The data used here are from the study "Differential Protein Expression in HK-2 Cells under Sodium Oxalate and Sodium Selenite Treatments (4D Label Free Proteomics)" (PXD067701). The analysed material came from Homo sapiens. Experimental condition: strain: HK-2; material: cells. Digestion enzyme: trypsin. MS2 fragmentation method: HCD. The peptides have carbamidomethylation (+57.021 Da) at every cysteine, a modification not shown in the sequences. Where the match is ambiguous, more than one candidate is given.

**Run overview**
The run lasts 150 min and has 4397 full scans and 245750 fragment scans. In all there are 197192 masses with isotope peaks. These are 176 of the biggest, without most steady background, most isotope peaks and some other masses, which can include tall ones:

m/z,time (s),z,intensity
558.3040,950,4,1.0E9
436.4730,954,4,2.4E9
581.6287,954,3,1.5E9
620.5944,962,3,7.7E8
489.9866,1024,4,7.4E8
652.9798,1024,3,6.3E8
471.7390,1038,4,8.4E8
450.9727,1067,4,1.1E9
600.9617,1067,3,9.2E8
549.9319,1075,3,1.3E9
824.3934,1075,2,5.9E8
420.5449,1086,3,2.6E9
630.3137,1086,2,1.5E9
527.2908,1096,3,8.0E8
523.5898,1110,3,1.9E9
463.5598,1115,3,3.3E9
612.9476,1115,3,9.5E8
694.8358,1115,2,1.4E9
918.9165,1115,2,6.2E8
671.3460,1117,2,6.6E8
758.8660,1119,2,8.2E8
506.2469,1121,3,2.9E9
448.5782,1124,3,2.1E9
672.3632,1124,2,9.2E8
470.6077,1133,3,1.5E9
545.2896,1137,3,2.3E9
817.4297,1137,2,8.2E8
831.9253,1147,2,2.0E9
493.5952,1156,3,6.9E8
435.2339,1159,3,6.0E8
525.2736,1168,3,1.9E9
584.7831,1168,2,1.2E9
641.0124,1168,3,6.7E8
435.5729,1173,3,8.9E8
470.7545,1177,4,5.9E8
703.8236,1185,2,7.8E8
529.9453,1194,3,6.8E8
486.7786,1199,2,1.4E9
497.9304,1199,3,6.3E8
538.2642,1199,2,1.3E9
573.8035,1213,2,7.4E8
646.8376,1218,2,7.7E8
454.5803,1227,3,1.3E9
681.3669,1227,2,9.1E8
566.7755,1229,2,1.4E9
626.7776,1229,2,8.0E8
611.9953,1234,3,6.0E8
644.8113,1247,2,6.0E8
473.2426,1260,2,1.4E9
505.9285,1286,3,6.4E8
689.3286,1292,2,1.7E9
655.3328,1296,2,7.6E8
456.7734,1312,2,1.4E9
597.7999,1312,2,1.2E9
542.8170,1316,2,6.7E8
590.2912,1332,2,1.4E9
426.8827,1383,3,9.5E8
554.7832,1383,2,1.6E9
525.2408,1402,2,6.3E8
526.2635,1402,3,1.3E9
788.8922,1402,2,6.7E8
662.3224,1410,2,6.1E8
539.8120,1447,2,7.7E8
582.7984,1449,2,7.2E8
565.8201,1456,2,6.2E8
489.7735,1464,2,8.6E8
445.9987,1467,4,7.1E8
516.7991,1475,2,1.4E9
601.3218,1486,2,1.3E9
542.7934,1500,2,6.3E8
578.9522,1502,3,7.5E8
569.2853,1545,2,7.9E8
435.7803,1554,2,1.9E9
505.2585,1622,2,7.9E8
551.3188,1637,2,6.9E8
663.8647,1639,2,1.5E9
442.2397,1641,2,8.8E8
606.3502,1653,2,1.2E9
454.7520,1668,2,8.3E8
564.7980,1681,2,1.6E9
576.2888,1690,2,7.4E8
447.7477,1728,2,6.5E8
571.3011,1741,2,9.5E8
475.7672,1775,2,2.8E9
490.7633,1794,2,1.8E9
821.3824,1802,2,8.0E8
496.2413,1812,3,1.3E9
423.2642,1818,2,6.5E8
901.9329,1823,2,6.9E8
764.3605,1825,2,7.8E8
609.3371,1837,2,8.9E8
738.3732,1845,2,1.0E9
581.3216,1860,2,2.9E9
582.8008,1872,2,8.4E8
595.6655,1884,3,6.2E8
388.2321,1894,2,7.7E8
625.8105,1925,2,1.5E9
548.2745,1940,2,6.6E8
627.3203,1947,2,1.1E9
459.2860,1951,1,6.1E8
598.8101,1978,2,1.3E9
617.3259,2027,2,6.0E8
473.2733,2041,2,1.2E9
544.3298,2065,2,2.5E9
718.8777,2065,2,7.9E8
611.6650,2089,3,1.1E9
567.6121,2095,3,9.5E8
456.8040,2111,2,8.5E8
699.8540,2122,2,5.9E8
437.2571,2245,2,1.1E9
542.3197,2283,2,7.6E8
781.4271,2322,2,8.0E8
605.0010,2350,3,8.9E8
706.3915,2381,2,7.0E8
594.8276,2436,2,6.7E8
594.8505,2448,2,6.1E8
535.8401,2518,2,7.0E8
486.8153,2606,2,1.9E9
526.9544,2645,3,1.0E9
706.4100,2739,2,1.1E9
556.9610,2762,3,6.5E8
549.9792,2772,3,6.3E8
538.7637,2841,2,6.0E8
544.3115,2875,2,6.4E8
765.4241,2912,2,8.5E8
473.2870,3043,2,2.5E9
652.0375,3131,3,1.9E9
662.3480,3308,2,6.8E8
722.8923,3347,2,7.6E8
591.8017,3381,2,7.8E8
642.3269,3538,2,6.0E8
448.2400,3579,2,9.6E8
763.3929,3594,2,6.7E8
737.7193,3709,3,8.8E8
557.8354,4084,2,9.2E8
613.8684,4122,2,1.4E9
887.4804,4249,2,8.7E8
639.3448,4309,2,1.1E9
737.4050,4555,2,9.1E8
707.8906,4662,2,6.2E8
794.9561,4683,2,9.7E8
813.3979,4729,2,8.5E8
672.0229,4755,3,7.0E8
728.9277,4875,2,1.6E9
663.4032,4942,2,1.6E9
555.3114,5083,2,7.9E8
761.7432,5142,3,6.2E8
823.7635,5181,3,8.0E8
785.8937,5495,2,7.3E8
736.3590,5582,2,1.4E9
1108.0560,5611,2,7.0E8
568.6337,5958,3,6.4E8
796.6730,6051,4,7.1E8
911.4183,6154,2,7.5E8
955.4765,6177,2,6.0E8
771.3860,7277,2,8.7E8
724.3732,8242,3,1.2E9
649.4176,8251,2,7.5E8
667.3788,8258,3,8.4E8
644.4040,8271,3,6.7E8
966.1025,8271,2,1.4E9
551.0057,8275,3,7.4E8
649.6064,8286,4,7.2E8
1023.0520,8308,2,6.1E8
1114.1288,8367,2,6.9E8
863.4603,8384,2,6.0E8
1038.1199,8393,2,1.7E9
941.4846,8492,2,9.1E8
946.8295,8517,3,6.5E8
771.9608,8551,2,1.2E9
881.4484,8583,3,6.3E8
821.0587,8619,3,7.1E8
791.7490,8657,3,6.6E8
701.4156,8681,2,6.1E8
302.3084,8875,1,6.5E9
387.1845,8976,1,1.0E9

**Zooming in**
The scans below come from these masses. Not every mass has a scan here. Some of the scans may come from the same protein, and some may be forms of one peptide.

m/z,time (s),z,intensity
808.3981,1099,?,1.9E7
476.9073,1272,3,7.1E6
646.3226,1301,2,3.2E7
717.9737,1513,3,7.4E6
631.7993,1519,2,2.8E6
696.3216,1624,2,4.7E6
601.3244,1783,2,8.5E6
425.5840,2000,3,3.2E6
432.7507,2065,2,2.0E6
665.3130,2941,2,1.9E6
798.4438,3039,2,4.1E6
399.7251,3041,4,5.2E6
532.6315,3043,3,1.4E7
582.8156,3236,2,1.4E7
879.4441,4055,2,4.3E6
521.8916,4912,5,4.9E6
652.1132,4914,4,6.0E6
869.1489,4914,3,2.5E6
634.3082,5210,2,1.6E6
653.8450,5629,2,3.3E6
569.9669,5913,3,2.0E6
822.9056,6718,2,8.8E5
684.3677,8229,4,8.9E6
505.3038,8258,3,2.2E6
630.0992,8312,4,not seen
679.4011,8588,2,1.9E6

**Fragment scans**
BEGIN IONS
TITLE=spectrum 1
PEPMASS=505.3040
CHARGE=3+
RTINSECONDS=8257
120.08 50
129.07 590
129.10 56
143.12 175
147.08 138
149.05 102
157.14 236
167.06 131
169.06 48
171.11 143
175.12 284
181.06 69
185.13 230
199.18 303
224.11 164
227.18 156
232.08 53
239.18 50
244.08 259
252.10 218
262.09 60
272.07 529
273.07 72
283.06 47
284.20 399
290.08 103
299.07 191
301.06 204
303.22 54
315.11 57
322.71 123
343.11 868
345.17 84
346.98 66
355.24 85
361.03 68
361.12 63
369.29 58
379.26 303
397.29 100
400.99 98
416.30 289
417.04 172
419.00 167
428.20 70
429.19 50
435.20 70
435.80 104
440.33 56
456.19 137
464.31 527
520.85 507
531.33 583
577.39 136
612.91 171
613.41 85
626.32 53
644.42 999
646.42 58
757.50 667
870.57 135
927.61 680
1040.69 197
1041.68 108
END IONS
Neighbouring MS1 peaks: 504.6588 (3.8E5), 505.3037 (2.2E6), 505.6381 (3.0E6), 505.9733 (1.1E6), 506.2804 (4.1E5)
Fragment annotation: 175.12 is y1, 303.22 is y2, 416.30 is y3, 531.33 is y4, 644.42 is y5, 322.71 is y5++, 757.50 is y6, 379.26 is y6++, 870.57 is y7, 435.80 is y7++, 927.61 is y8, 464.31 is y8++, 1040.69 is y9, 520.85 is y9++, 577.39 is y10++, 612.91 is y11++, 290.08 is b2, 361.12 is b3, 272.07 is b2-H2O, 343.11 is b3-H2O, 456.19 is b4-H2O, 626.32 is b6-H2O, 262.09 is a2, 143.12 is LG-CO internal, 157.14 is AL-CO internal, 171.11 is LG internal, 185.13 is AL internal, 199.18 is LL-CO internal, 227.18 is LL internal, 232.08 is CA internal, 284.20 is LLG internal, 355.24 is ALLG internal, 397.29 is LLGL internal
Matches:
- ECALLGLLLDLKR: 99%

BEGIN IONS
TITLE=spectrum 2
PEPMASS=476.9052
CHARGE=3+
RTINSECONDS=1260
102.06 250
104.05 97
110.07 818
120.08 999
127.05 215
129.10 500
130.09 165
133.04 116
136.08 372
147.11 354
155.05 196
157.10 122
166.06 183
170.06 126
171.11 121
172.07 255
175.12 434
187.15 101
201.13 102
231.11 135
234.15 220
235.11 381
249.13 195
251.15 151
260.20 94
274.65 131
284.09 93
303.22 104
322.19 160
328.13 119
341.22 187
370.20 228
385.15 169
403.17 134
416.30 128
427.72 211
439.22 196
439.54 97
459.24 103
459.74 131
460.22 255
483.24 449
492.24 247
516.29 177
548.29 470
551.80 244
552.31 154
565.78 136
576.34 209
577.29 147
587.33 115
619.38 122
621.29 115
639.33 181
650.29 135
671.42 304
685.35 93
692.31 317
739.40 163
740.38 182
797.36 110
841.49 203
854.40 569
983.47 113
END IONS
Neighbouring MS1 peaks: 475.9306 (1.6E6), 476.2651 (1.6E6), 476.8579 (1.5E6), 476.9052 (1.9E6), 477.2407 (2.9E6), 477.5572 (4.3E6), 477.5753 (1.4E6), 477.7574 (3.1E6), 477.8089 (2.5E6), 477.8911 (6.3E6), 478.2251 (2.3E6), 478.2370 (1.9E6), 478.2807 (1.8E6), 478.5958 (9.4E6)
Fragment annotation: 175.12 is y1, 322.19 is y2, 548.29 is y4, 274.65 is y4++, 685.35 is y5, 251.15 is b2, 102.06 is imm. E, 104.05 is imm. M, 110.07 is imm. H, 120.08 is imm. F
Matches:
- IHNFMTHPEFR: 50%

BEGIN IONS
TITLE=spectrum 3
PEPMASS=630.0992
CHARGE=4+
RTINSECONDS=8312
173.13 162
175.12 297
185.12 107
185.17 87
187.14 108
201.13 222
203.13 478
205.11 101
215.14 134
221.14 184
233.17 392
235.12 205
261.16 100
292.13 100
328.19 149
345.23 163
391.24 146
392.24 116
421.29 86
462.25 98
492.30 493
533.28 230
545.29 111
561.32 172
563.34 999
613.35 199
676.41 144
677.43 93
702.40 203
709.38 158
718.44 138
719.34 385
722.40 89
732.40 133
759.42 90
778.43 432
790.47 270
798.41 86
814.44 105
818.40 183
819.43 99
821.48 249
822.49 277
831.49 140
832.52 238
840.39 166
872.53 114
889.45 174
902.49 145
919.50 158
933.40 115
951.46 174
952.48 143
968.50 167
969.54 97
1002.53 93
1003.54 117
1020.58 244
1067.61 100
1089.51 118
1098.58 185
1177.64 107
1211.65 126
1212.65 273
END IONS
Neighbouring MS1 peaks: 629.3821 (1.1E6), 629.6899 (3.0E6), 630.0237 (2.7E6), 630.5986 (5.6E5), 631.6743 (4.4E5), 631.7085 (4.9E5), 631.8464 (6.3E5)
Fragment annotation: 175.12 is y1, 719.34 is y7, 818.40 is y8, 889.45 is y9, 1002.53 is y10, 421.29 is b4, 718.44 is b7, 872.53 is b9, 1003.54 is y10 13C
Matches:
- LPPLPVTPGMEGAGVVIAVGEGVSDR: 90%

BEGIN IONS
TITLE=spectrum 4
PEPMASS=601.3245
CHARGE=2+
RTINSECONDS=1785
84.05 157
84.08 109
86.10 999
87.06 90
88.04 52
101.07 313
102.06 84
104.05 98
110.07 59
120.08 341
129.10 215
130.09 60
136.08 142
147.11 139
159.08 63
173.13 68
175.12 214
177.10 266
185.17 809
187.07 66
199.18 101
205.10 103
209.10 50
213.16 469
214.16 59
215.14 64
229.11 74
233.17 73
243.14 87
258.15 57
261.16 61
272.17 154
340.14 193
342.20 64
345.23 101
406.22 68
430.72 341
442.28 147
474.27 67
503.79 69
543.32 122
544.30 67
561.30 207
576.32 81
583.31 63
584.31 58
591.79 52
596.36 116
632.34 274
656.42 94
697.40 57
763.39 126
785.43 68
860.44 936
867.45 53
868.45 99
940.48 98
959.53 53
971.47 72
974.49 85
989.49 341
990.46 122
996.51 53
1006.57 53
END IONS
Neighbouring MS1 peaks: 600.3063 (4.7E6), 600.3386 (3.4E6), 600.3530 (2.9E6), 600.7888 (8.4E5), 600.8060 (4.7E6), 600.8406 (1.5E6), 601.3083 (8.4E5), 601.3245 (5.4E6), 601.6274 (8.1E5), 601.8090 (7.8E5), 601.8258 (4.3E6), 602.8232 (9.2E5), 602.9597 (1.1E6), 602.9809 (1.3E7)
Fragment annotation: 175.12 is y1, 345.23 is y3, 474.27 is y4, 561.30 is y5, 632.34 is y6, 763.39 is y7, 860.44 is y8, 430.72 is y8++, 989.49 is y9, 213.16 is b2, 342.20 is b3, 971.47 is y9-H2O, 185.17 is a2, 159.08 is AS internal, 187.07 is EG internal, 215.14 is IE-CO internal, 243.14 is IE internal, 84.05 is imm. E-H2O, 86.10 is imm. L/I, 102.06 is imm. E, 104.05 is imm. M
Matches:
- VIEPMASEGLR: 99%

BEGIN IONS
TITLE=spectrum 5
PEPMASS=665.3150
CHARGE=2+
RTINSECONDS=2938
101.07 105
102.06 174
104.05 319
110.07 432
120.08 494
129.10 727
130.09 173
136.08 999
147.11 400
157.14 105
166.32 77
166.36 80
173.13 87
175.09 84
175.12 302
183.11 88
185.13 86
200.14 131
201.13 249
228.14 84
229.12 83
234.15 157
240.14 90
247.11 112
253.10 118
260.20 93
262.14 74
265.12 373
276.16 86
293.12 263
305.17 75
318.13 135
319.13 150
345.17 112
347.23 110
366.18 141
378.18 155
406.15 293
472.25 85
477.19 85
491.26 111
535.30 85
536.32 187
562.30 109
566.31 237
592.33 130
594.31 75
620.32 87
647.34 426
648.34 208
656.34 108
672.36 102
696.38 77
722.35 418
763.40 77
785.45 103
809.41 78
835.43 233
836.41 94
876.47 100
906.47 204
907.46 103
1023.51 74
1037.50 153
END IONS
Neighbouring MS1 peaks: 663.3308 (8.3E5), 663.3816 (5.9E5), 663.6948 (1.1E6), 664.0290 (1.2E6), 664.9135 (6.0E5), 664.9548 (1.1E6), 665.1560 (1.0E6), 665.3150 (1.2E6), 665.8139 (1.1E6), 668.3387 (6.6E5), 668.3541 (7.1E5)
Fragment annotation: 147.11 is y1, 378.18 is y3, 491.26 is y4, 562.30 is y5, 722.35 is y6, 835.43 is y7, 906.47 is y8, 1037.50 is y9, 293.12 is b2, 129.10 is y1-H2O, 130.09 is y1-NH3, 200.14 is y2-H2O, 201.13 is y2-NH3, 406.15 is b3-H2O, 477.19 is b4-H2O, 102.06 is a1, 265.12 is a2, 104.05 is imm. M, 136.08 is imm. Y
Matches:
- EYMAICALCAK: 99%

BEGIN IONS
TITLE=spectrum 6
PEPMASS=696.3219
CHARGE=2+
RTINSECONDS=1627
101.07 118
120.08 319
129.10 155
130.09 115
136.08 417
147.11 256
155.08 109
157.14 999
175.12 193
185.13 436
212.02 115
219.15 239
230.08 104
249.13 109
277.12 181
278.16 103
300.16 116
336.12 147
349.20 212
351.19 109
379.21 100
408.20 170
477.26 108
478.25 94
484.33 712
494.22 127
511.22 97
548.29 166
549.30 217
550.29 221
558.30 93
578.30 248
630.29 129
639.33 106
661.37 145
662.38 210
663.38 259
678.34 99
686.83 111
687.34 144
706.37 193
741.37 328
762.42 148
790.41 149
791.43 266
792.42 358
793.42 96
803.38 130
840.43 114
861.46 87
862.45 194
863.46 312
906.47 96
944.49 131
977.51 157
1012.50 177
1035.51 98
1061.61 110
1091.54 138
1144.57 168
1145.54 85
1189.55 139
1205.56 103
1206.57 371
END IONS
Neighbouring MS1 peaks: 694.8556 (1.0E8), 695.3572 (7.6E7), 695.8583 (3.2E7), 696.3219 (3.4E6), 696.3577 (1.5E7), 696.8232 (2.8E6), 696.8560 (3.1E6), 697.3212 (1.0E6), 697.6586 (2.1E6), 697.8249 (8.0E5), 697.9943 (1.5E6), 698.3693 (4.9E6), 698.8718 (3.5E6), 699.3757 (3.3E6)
Fragment annotation: 147.11 is y1, 408.20 is y3, 578.30 is y5, 741.37 is y6, 840.43 is y7, 1012.50 is y9, 129.10 is y1-H2O, 130.09 is y1-NH3, 136.08 is imm. Y
Matches:
- ESYGDVYGICTK: 90%

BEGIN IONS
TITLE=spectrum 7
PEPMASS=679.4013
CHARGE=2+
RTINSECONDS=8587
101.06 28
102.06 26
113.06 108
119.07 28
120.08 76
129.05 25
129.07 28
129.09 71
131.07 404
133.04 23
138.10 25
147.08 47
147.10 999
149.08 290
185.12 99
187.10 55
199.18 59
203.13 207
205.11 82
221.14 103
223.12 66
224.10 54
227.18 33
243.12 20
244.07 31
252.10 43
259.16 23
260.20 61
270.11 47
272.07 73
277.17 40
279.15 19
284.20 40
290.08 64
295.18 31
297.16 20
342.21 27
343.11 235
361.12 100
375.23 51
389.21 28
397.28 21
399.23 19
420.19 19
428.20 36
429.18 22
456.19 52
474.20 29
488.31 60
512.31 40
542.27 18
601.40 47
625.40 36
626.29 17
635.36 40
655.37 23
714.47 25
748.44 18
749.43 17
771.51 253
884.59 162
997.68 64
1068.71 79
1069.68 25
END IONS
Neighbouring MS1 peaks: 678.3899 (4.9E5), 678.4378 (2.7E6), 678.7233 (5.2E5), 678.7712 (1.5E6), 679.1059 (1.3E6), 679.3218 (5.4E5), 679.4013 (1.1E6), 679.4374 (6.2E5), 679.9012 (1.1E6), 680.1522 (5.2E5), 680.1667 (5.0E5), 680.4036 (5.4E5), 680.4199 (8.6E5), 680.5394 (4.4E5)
Compared with scan 1, this peptide measures about 156.10 Da lighter. The peaks in common include that scan's b2 and b3. Moved by the same mass: scan 1's y3 to 260.20 (y2 here), y4 to 375.23 (y3 here), y5 to 488.31 (y4 here), y6 to 601.40 (y5 here), y7 to 714.47 (y6 here).
Fragment annotation: 260.20 is y2, 375.23 is y3, 488.31 is y4, 601.40 is y5, 714.47 is y6, 771.51 is y7, 884.59 is y8, 997.68 is y9, 1068.71 is y10, 290.08 is b2, 361.12 is b3, 474.20 is b4, 272.07 is b2-H2O, 343.11 is b3-H2O, 456.19 is b4-H2O, 626.29 is b6-H2O, 102.06 is a1, 284.20 is LLG internal, 342.21 is LLD internal, 397.28 is LLGL internal, 133.04 is imm. C(cam)
Matches:
- ECALLGLLLDLK: 99%

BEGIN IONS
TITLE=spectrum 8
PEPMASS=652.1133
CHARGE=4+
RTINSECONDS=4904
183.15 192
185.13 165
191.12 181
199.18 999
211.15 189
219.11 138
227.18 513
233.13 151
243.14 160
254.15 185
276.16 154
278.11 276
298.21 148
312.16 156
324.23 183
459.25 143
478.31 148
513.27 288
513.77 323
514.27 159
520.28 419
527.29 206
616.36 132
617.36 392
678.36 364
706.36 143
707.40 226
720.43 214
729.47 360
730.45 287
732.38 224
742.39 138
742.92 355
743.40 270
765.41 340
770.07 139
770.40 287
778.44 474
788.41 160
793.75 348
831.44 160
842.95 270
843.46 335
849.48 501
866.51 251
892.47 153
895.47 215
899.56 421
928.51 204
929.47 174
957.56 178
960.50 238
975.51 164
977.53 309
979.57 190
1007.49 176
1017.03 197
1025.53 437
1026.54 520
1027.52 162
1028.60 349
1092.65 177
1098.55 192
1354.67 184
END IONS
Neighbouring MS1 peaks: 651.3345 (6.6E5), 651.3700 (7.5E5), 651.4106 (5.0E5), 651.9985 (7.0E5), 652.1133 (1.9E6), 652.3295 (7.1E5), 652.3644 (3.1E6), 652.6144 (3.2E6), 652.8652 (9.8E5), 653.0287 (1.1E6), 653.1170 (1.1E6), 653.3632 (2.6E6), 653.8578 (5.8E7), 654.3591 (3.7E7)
Fragment annotation: 276.16 is y2, 520.28 is y4, 706.36 is y5, 892.47 is y7, 1007.49 is y8, 1354.67 is y11, 895.47 is y15++, 732.38 is y18+++, 770.07 is y19+++, 793.75 is y20+++, 831.44 is y21+++, 227.18 is b2, 298.21 is b3, 617.36 is b11-H2O++, 199.18 is a2, 770.40 is y19+++ 13C
Matches:
- LLALYNQGHIKPHIDSVWPFEK: 99%

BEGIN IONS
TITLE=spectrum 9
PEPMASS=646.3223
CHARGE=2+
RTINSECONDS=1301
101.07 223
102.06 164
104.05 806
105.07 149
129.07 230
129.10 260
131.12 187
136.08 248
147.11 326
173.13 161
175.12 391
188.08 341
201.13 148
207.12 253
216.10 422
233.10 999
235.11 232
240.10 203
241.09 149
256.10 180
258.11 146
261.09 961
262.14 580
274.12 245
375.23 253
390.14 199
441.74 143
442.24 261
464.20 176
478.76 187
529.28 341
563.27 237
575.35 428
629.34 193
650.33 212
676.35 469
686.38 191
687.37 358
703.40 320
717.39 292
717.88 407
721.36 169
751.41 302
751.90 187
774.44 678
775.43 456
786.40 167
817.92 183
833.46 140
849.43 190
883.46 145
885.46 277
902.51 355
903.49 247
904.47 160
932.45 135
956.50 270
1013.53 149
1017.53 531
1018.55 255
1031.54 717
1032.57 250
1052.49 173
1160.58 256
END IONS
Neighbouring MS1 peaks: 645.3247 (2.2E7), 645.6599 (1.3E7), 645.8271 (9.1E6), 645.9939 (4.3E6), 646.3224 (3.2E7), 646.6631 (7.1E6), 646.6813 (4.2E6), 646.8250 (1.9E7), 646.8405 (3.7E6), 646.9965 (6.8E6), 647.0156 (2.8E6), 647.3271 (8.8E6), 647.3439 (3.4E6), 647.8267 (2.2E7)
Fragment annotation: 147.11 is y1, 262.14 is y2, 375.23 is y3, 575.35 is y5, 703.40 is y6, 774.44 is y7, 902.51 is y8, 1031.54 is y9, 1160.58 is y10, 261.09 is b2, 390.14 is b3, 129.10 is y1-H2O, 686.38 is y6-NH3, 885.46 is y8-NH3, 1013.53 is y9-H2O, 233.10 is a2, 101.07 is imm. Q, 102.06 is imm. E, 104.05 is imm. M
Matches:
- MEEQAQSLIDK: 99%

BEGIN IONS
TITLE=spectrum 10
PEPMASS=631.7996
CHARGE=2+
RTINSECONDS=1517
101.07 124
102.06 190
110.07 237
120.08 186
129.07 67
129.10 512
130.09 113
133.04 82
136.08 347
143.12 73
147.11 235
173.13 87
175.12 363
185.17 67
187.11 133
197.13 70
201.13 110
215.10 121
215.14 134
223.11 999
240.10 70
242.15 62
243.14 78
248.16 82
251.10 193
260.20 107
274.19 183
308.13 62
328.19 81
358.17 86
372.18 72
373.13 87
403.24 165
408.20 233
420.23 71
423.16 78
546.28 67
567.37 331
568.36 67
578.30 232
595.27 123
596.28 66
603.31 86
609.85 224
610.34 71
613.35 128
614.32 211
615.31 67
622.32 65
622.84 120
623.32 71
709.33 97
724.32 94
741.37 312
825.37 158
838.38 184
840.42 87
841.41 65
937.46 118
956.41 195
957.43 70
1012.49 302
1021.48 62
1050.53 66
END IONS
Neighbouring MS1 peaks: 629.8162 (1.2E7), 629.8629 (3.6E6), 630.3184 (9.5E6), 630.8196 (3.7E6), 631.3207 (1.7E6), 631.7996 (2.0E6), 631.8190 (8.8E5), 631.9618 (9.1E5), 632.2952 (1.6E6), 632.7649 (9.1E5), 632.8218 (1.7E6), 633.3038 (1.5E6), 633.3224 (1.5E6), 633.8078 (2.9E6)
Relative to scan 6, this peptide measures about 129.04 Da lighter. The peaks in common include that scan's y1, y3, y5, y6, y7 and y9.
Fragment annotation: 147.11 is y1, 248.16 is y2, 408.20 is y3, 578.30 is y5, 741.37 is y6, 840.42 is y7, 1012.49 is y9, 251.10 is b2, 308.13 is b3, 423.16 is b4, 129.10 is y1-H2O, 130.09 is y1-NH3, 937.46 is y8-H2O, 223.11 is a2, 133.04 is imm. C(cam), 136.08 is imm. Y
Matches:
- SYGDVYGICTK: 99%

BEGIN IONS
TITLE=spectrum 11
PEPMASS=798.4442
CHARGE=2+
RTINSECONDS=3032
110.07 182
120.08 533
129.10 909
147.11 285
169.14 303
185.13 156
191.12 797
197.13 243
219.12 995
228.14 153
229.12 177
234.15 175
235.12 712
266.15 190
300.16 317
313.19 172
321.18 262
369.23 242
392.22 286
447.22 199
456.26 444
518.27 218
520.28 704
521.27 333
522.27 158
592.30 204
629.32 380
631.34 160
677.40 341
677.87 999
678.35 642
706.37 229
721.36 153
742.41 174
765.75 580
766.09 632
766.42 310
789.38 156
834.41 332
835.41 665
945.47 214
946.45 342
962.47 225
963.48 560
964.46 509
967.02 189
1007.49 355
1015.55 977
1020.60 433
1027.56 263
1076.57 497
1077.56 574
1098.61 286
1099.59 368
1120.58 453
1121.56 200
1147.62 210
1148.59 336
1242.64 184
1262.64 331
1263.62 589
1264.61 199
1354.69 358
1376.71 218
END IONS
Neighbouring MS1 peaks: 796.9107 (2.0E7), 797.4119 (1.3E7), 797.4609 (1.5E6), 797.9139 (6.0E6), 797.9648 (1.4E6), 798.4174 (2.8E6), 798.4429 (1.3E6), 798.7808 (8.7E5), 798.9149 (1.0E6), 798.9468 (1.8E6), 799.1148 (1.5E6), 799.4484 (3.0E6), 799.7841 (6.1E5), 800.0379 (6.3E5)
Relative to scan 8, this peptide measures about 1009.55 Da lighter. Shared peaks include scan 8's y4, y5, y8 and y11.
Fragment annotation: 147.11 is y1, 520.28 is y4, 706.37 is y5, 1007.49 is y8, 1120.58 is y9, 629.32 is y10++, 1354.69 is y11, 129.10 is y1-H2O, 110.07 is imm. H, 120.08 is imm. F
Matches:
- IKPHIDSVWPFEK: 95%

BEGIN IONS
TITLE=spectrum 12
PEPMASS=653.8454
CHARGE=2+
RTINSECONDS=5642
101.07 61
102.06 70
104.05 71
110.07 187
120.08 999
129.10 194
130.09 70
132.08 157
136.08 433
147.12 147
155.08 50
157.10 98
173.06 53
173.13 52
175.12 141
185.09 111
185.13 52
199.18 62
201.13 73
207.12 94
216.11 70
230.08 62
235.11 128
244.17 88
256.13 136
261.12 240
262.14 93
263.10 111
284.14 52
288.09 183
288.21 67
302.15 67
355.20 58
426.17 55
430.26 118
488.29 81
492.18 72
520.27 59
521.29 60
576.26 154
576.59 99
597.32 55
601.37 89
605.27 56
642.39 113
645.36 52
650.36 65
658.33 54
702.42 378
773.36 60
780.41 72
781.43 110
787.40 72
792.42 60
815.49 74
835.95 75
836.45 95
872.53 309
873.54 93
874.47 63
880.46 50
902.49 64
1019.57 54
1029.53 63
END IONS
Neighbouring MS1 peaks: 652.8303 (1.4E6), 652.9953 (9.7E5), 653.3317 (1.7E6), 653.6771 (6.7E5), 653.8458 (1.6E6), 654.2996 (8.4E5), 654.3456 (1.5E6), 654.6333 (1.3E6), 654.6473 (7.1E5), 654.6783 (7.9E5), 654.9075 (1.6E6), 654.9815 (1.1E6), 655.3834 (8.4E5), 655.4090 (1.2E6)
Fragment annotation: 175.12 is y1, 288.21 is y2, 488.29 is y4, 601.37 is y5, 702.42 is y6, 872.53 is y8, 173.06 is b2, 288.09 is b3, 492.18 is b5, 605.27 is b6, 102.06 is imm. E, 120.08 is imm. F
Matches:
- DGDFGITLAELR: 99%

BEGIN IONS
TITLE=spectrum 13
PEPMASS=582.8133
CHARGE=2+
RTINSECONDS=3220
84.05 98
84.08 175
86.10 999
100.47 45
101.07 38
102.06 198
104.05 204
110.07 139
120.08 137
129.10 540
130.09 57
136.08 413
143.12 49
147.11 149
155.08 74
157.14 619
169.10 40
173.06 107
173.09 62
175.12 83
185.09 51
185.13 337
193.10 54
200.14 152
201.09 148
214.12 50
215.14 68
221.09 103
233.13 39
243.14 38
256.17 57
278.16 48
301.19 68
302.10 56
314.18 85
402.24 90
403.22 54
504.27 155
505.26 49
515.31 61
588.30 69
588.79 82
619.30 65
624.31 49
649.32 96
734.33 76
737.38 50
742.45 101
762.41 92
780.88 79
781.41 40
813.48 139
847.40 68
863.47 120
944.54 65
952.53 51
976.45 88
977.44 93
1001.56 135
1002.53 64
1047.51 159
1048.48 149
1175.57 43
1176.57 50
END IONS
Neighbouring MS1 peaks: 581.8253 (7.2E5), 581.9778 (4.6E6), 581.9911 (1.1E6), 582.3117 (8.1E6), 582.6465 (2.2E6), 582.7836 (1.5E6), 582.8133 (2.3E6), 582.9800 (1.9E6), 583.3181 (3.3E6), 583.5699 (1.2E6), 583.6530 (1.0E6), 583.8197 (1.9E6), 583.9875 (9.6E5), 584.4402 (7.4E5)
Fragment annotation: 147.11 is y1, 301.19 is y3, 402.24 is y4, 515.31 is y5, 742.45 is y7, 813.48 is y8, 944.54 is y9, 1001.56 is y10, 221.09 is b2, 129.10 is y1-H2O, 130.09 is y1-NH3, 847.40 is b8-NH3, 193.10 is a2, 84.08 is imm. K-NH3, 86.10 is imm. L/I, 104.05 is imm. M, 136.08 is imm. Y
Matches:
- YGMANLLTGPK: 99%

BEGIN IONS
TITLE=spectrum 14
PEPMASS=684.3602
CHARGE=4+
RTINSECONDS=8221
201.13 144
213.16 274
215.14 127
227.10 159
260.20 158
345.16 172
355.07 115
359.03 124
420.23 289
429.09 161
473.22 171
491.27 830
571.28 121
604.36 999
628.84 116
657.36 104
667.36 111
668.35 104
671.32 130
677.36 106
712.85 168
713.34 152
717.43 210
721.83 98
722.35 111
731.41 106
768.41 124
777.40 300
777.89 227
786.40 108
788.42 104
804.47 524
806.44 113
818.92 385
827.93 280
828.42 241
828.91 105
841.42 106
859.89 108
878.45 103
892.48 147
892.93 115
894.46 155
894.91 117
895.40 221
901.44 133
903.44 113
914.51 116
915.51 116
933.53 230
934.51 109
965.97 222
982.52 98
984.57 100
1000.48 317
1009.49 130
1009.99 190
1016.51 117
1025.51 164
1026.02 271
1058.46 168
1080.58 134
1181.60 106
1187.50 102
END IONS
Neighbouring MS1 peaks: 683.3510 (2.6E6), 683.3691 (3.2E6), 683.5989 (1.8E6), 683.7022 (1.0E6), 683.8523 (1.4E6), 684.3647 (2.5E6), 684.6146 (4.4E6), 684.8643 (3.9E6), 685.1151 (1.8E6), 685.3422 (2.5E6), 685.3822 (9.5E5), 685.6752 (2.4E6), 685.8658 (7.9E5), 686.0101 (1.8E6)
Fragment annotation: 260.20 is y2, 420.23 is y3, 491.27 is y4, 604.36 is y5, 717.43 is y6, 804.47 is y7, 933.53 is y8, 1080.58 is y9, 1181.60 is y10, 1025.51 is y18++, 841.42 is y22+++, 213.16 is b2, 677.36 is b12++, 777.40 is b14++, 827.93 is b15++, 901.44 is b16++, 965.97 is b17++, 1009.49 is b18++, 915.51 is y8-H2O, 1016.51 is y18-H2O++, 667.36 is b6-H2O, 668.35 is b12-H2O++, 818.92 is b15-H2O++, 1000.48 is b18-H2O++, 201.13 is LS internal, 345.16 is LAC internal, 1009.99 is b18++ 13C, 1026.02 is y18++ 13C
Matches:
- VLSFTHPISFHSAETFESLLACLK: 99%

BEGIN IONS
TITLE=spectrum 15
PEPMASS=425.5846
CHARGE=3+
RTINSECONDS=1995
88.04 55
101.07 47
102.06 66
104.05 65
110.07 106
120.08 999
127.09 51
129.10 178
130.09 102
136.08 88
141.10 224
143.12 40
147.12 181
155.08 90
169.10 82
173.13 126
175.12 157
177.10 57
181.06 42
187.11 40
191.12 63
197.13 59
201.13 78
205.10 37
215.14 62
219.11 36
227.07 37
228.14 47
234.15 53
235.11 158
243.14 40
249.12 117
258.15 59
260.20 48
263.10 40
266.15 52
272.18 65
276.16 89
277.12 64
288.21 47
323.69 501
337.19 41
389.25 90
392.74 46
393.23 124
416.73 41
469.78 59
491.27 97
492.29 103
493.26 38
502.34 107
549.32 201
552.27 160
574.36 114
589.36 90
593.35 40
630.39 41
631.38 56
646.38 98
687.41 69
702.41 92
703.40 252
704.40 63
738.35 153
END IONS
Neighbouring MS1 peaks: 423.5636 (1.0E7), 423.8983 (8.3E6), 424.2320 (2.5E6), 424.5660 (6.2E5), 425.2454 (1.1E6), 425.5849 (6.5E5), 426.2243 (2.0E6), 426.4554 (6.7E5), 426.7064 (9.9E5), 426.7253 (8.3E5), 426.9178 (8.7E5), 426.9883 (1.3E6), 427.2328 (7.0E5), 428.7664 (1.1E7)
Fragment annotation: 175.12 is y1, 288.21 is y2, 389.25 is y3, 502.34 is y4, 630.39 is y5, 687.41 is y6, 392.74 is y7++, 469.78 is y9++, 169.10 is b2, 266.15 is b3, 337.19 is b4, 491.27 is b6, 593.35 is y12-H2O++, 141.10 is a2, 101.07 is imm. Q
Matches:
- APPAPGPGQLTLR: 99%

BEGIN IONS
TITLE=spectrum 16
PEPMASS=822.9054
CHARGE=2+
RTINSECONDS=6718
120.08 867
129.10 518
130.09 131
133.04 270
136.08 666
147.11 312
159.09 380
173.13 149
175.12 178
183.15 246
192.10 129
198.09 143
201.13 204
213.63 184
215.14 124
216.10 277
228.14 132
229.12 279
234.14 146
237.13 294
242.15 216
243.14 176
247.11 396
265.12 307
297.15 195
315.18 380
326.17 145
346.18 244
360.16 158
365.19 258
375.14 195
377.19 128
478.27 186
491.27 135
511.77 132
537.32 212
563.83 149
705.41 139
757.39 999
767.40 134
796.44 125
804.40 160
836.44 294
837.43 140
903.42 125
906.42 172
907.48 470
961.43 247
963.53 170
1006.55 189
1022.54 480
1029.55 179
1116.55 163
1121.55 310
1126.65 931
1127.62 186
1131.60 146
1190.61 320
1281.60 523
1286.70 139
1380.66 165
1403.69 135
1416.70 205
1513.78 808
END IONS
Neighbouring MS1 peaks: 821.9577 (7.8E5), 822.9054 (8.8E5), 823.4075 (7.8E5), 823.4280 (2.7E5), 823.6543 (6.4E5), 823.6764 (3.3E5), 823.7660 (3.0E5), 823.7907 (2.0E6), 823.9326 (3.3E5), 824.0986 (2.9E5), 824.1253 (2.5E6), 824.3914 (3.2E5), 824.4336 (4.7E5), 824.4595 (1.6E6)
Fragment annotation: 147.11 is y1, 234.14 is y2, 365.19 is y3, 478.27 is y4, 705.41 is y6, 836.44 is y7, 907.48 is y8, 1006.55 is y9, 1281.60 is y11, 1380.66 is y12, 265.12 is b2, 129.10 is y1-H2O, 130.09 is y1-NH3, 247.11 is b2-H2O, 346.18 is b3-H2O, 237.13 is a2, 375.14 is VCD internal, 133.04 is imm. C(cam), 136.08 is imm. Y
Matches:
- YTVCDVAMNIIMSK: 99%

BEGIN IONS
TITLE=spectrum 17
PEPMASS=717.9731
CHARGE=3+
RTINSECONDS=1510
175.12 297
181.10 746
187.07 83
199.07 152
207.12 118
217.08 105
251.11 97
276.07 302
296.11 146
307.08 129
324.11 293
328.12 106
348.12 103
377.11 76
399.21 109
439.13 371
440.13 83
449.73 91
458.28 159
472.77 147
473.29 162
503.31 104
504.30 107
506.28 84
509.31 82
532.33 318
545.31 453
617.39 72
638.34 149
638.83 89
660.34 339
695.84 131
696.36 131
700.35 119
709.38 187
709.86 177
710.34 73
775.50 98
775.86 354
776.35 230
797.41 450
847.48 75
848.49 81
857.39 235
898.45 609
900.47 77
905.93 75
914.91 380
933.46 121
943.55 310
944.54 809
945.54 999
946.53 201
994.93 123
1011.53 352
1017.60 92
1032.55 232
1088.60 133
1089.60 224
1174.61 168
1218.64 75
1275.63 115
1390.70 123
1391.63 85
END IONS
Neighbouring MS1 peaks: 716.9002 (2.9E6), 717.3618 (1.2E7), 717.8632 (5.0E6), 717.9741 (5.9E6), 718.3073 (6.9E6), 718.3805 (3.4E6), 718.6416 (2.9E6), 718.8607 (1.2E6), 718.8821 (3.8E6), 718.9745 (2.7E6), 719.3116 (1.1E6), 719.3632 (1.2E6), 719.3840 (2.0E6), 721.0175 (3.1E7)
Fragment annotation: 175.12 is y1, 458.28 is y4, 545.31 is y5, 660.34 is y6, 797.41 is y7, 399.21 is y7++, 898.45 is y8, 449.73 is y8++, 1011.53 is y9, 506.28 is y9++, 1174.61 is y10, 695.84 is y12++, 775.86 is y13++, 857.39 is y14++, 914.91 is y15++, 994.93 is y16++, 324.11 is b2, 439.13 is b3, 296.11 is a2
Matches:
- YCDYCDTYLTHDSPSVR: 99%

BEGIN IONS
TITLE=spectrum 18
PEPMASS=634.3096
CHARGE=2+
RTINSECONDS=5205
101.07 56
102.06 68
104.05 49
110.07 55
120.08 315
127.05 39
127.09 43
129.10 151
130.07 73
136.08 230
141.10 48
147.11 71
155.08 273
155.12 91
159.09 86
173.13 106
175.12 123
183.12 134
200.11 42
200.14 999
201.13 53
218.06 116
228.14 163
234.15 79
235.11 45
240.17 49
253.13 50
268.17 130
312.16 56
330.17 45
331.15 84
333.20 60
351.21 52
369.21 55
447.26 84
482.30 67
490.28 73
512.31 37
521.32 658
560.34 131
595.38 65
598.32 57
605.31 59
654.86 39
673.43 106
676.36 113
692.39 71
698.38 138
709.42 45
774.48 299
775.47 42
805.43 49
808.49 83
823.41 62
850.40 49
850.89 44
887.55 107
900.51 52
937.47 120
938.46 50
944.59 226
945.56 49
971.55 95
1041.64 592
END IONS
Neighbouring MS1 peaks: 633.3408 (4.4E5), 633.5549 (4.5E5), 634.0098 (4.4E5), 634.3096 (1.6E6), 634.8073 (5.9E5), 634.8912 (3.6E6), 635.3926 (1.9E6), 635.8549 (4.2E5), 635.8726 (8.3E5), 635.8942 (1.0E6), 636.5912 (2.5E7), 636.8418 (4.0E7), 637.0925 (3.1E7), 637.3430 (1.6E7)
Fragment annotation: 175.12 is y1, 490.28 is y4, 605.31 is y5, 676.36 is y6, 823.41 is y7, 937.47 is y8, 218.06 is b2, 331.15 is b3, 104.05 is imm. M, 120.08 is imm. F
Matches:
- CGLNFADLMAR: 85%

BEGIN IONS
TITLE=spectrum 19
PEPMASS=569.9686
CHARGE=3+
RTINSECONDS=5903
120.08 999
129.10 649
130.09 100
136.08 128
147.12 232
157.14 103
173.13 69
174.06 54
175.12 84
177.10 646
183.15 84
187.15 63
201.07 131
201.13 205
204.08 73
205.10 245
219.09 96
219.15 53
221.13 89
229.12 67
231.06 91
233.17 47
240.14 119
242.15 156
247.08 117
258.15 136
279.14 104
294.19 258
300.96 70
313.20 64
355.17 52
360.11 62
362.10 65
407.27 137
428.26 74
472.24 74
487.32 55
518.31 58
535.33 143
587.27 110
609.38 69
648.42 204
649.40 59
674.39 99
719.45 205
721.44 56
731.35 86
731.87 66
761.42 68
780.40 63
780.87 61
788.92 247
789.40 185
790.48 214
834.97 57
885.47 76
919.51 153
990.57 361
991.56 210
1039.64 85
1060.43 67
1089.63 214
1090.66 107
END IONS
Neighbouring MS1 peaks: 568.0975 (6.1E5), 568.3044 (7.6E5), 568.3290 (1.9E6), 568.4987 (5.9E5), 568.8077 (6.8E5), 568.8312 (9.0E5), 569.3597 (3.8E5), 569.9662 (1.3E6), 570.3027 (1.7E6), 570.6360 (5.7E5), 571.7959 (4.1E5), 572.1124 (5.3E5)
Fragment annotation: 147.12 is y1, 294.19 is y2, 407.27 is y3, 535.33 is y4, 648.42 is y5, 719.45 is y6, 790.48 is y7, 919.51 is y8, 990.57 is y9, 1089.63 is y10, 609.38 is y11++, 788.92 is y14++, 247.08 is b2, 362.10 is b3, 587.27 is b11++, 129.10 is y1-H2O, 130.09 is y1-NH3, 518.31 is y4-NH3, 780.40 is y14-NH3++, 219.09 is a2, 231.06 is DD internal, 242.15 is LQ internal, 120.08 is imm. F
Matches:
- MDDEKVAEAALQIFK: 99%

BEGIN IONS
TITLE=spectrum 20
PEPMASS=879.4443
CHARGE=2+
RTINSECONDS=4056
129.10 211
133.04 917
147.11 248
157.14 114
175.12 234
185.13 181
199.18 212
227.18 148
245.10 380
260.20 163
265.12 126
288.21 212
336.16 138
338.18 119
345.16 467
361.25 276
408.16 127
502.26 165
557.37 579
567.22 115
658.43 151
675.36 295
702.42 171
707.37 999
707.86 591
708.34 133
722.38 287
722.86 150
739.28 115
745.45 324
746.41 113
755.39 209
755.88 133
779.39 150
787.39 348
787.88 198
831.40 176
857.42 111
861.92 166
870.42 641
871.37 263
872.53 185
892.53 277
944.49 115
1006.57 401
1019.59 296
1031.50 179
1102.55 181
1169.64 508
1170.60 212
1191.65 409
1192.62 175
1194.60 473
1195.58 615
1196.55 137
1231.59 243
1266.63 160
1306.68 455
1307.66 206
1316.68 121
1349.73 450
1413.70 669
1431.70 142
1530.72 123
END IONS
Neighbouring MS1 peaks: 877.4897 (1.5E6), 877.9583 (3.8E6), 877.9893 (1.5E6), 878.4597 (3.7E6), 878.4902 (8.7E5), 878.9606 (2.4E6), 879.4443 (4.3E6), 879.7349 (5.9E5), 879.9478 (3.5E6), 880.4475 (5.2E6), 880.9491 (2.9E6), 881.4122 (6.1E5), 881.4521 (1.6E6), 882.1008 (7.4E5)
Compared with scan 12, this peptide measures about 451.20 Da heavier. Recurring here: that scan's y1, y2, y6 and y8. Moved by the same mass: scan 12's b3 to 739.28 (b7 here).
Fragment annotation: 175.12 is y1, 288.21 is y2, 702.42 is y6, 872.53 is y8, 1019.59 is y9, 1191.65 is y11, 1306.68 is y12, 722.38 is y13++, 779.39 is y14++, 567.22 is b5, 739.28 is b7, 870.42 is parent-H2O++
Matches:
- EANHDGDFGITLAELR: 90%

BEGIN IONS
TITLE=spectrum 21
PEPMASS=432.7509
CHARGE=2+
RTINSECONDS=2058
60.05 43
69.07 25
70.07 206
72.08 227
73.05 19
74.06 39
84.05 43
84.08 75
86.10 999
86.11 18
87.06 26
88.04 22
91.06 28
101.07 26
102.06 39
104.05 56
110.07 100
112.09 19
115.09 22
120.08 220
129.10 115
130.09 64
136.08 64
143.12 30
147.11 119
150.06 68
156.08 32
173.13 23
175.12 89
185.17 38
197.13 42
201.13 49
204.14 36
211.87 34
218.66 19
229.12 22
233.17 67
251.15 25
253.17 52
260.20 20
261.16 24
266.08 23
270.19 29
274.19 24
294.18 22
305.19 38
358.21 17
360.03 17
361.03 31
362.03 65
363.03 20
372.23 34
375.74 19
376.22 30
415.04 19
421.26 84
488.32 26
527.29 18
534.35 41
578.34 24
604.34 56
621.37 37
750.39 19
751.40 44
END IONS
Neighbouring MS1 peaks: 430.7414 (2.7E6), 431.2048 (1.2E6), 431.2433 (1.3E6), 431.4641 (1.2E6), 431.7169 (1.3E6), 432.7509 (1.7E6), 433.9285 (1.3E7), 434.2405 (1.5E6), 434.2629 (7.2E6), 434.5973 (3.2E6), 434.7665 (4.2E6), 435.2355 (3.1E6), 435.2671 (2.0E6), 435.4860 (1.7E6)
Fragment annotation: 147.11 is y1, 204.14 is y2, 305.19 is y3, 376.22 is y4, 604.34 is y6, 751.40 is y7, 261.16 is b2, 129.10 is y1-H2O, 130.09 is y1-NH3, 358.21 is y4-H2O, 233.17 is a2, 201.13 is DL-CO internal, 229.12 is DL internal, 74.06 is imm. T, 84.08 is imm. K-NH3, 86.10 is imm. L/I, 88.04 is imm. D, 120.08 is imm. F
Matches:
- IFDLATGK: 70%
- IFDIATGK: 15%
I/L variants: identical fragment masses.

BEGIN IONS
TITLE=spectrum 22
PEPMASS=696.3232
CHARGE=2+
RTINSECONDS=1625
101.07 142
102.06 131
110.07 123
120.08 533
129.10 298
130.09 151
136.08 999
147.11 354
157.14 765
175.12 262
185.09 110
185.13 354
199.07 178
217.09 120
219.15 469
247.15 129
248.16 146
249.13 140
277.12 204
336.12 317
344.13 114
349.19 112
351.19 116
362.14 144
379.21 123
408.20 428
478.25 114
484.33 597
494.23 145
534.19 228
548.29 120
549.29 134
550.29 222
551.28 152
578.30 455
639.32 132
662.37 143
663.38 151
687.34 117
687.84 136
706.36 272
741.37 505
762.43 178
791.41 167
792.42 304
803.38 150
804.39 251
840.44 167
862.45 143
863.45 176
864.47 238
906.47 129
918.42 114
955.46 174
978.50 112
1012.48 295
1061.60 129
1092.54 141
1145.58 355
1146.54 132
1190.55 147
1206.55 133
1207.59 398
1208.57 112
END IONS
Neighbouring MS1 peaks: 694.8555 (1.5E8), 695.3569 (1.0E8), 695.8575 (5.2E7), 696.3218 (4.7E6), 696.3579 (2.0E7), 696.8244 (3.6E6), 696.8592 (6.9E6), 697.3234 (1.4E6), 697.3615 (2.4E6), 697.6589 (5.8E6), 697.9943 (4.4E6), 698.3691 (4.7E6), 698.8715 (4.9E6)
Same precursor as scan 6 and at about the same time. Recurring here: scan 6's y1, y3, y5, y6, y7 and y9.
Fragment annotation: 147.11 is y1, 248.16 is y2, 408.20 is y3, 578.30 is y5, 741.37 is y6, 840.44 is y7, 955.46 is y8, 1012.48 is y9, 217.09 is b2, 129.10 is y1-H2O, 130.09 is y1-NH3, 199.07 is b2-H2O, 362.14 is b3-H2O, 534.19 is b5-H2O, 102.06 is a1, 336.12 is YGD internal, 136.08 is imm. Y
Matches:
- ESYGDVYGICTK: 99%

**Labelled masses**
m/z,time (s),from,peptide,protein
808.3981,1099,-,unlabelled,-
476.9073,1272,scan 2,IHNFMTHPEFR (uncertain),"ATP2B1, if the peptide is right"
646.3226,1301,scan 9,MEEQAQSLIDK,SNRPC
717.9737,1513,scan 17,YCDYCDTYLTHDSPSVR,SNRPC
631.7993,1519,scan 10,SYGDVYGICTK,ATP2B1
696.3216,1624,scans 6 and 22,ESYGDVYGICTK,ATP2B1
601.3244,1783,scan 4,VIEPMASEGLR,ATP2B1
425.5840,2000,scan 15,APPAPGPGQLTLR,VAT1
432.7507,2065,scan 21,IFDLATGK (I or L uncertain),UBR5 (or a close relative)
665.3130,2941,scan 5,EYMAICALCAK,PDS5B
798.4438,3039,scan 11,IKPHIDSVWPFEK,VAT1
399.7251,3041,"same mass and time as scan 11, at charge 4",IKPHIDSVWPFEK,VAT1
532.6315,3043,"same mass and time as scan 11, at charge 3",IKPHIDSVWPFEK,VAT1
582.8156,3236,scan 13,YGMANLLTGPK,VAT1
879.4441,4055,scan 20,EANHDGDFGITLAELR,ATP2B1
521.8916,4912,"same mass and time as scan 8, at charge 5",LLALYNQGHIKPHIDSVWPFEK,VAT1
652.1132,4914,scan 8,LLALYNQGHIKPHIDSVWPFEK,VAT1
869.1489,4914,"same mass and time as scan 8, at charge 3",LLALYNQGHIKPHIDSVWPFEK,VAT1
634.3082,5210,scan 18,CGLNFADLMAR,VAT1
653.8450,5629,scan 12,DGDFGITLAELR,ATP2B1
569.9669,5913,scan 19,MDDEKVAEAALQIFK,PDS5B
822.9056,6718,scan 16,YTVCDVAMNIIMSK,PDS5B
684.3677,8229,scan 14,VLSFTHPISFHSAETFESLLACLK,PDS5B
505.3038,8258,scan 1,ECALLGLLLDLKR,ATP2B1
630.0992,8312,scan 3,LPPLPVTPGMEGAGVVIAVGEGVSDR,VAT1
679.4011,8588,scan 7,ECALLGLLLDLK,ATP2B1

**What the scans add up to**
- Scans 1, 4, 6, 7, 10, 12, 20 and 22: 7 peptides of Plasma membrane calcium-transporting ATPase 1 (ATP2B1, P20020). These scans cover residues 20-35, 51-62, 546-558 and 636-646 of its 1220 residues. Scan 2 may belong here too.
- Scans 3, 8, 11, 13, 15 and 18: 6 peptides of Synaptic vesicle membrane protein VAT-1 homolog (VAT1, Q99536). These scans cover residues 70-82, 86-96, 103-128, 285-295 and 345-366 of its 393 residues.
- Scans 5, 14, 16 and 19: 4 peptides of Sister chromatid cohesion protein PDS5 homolog B (PDS5B, Q9NTI5). These scans cover residues 655-693, 938-948 and 1066-1079 of its 1447 residues.
- Scans 9 and 17: 2 peptides of U1 small nuclear ribonucleoprotein C (SNRPC, P09234). These scans cover residues 5-21 and 42-52 of its 159 residues.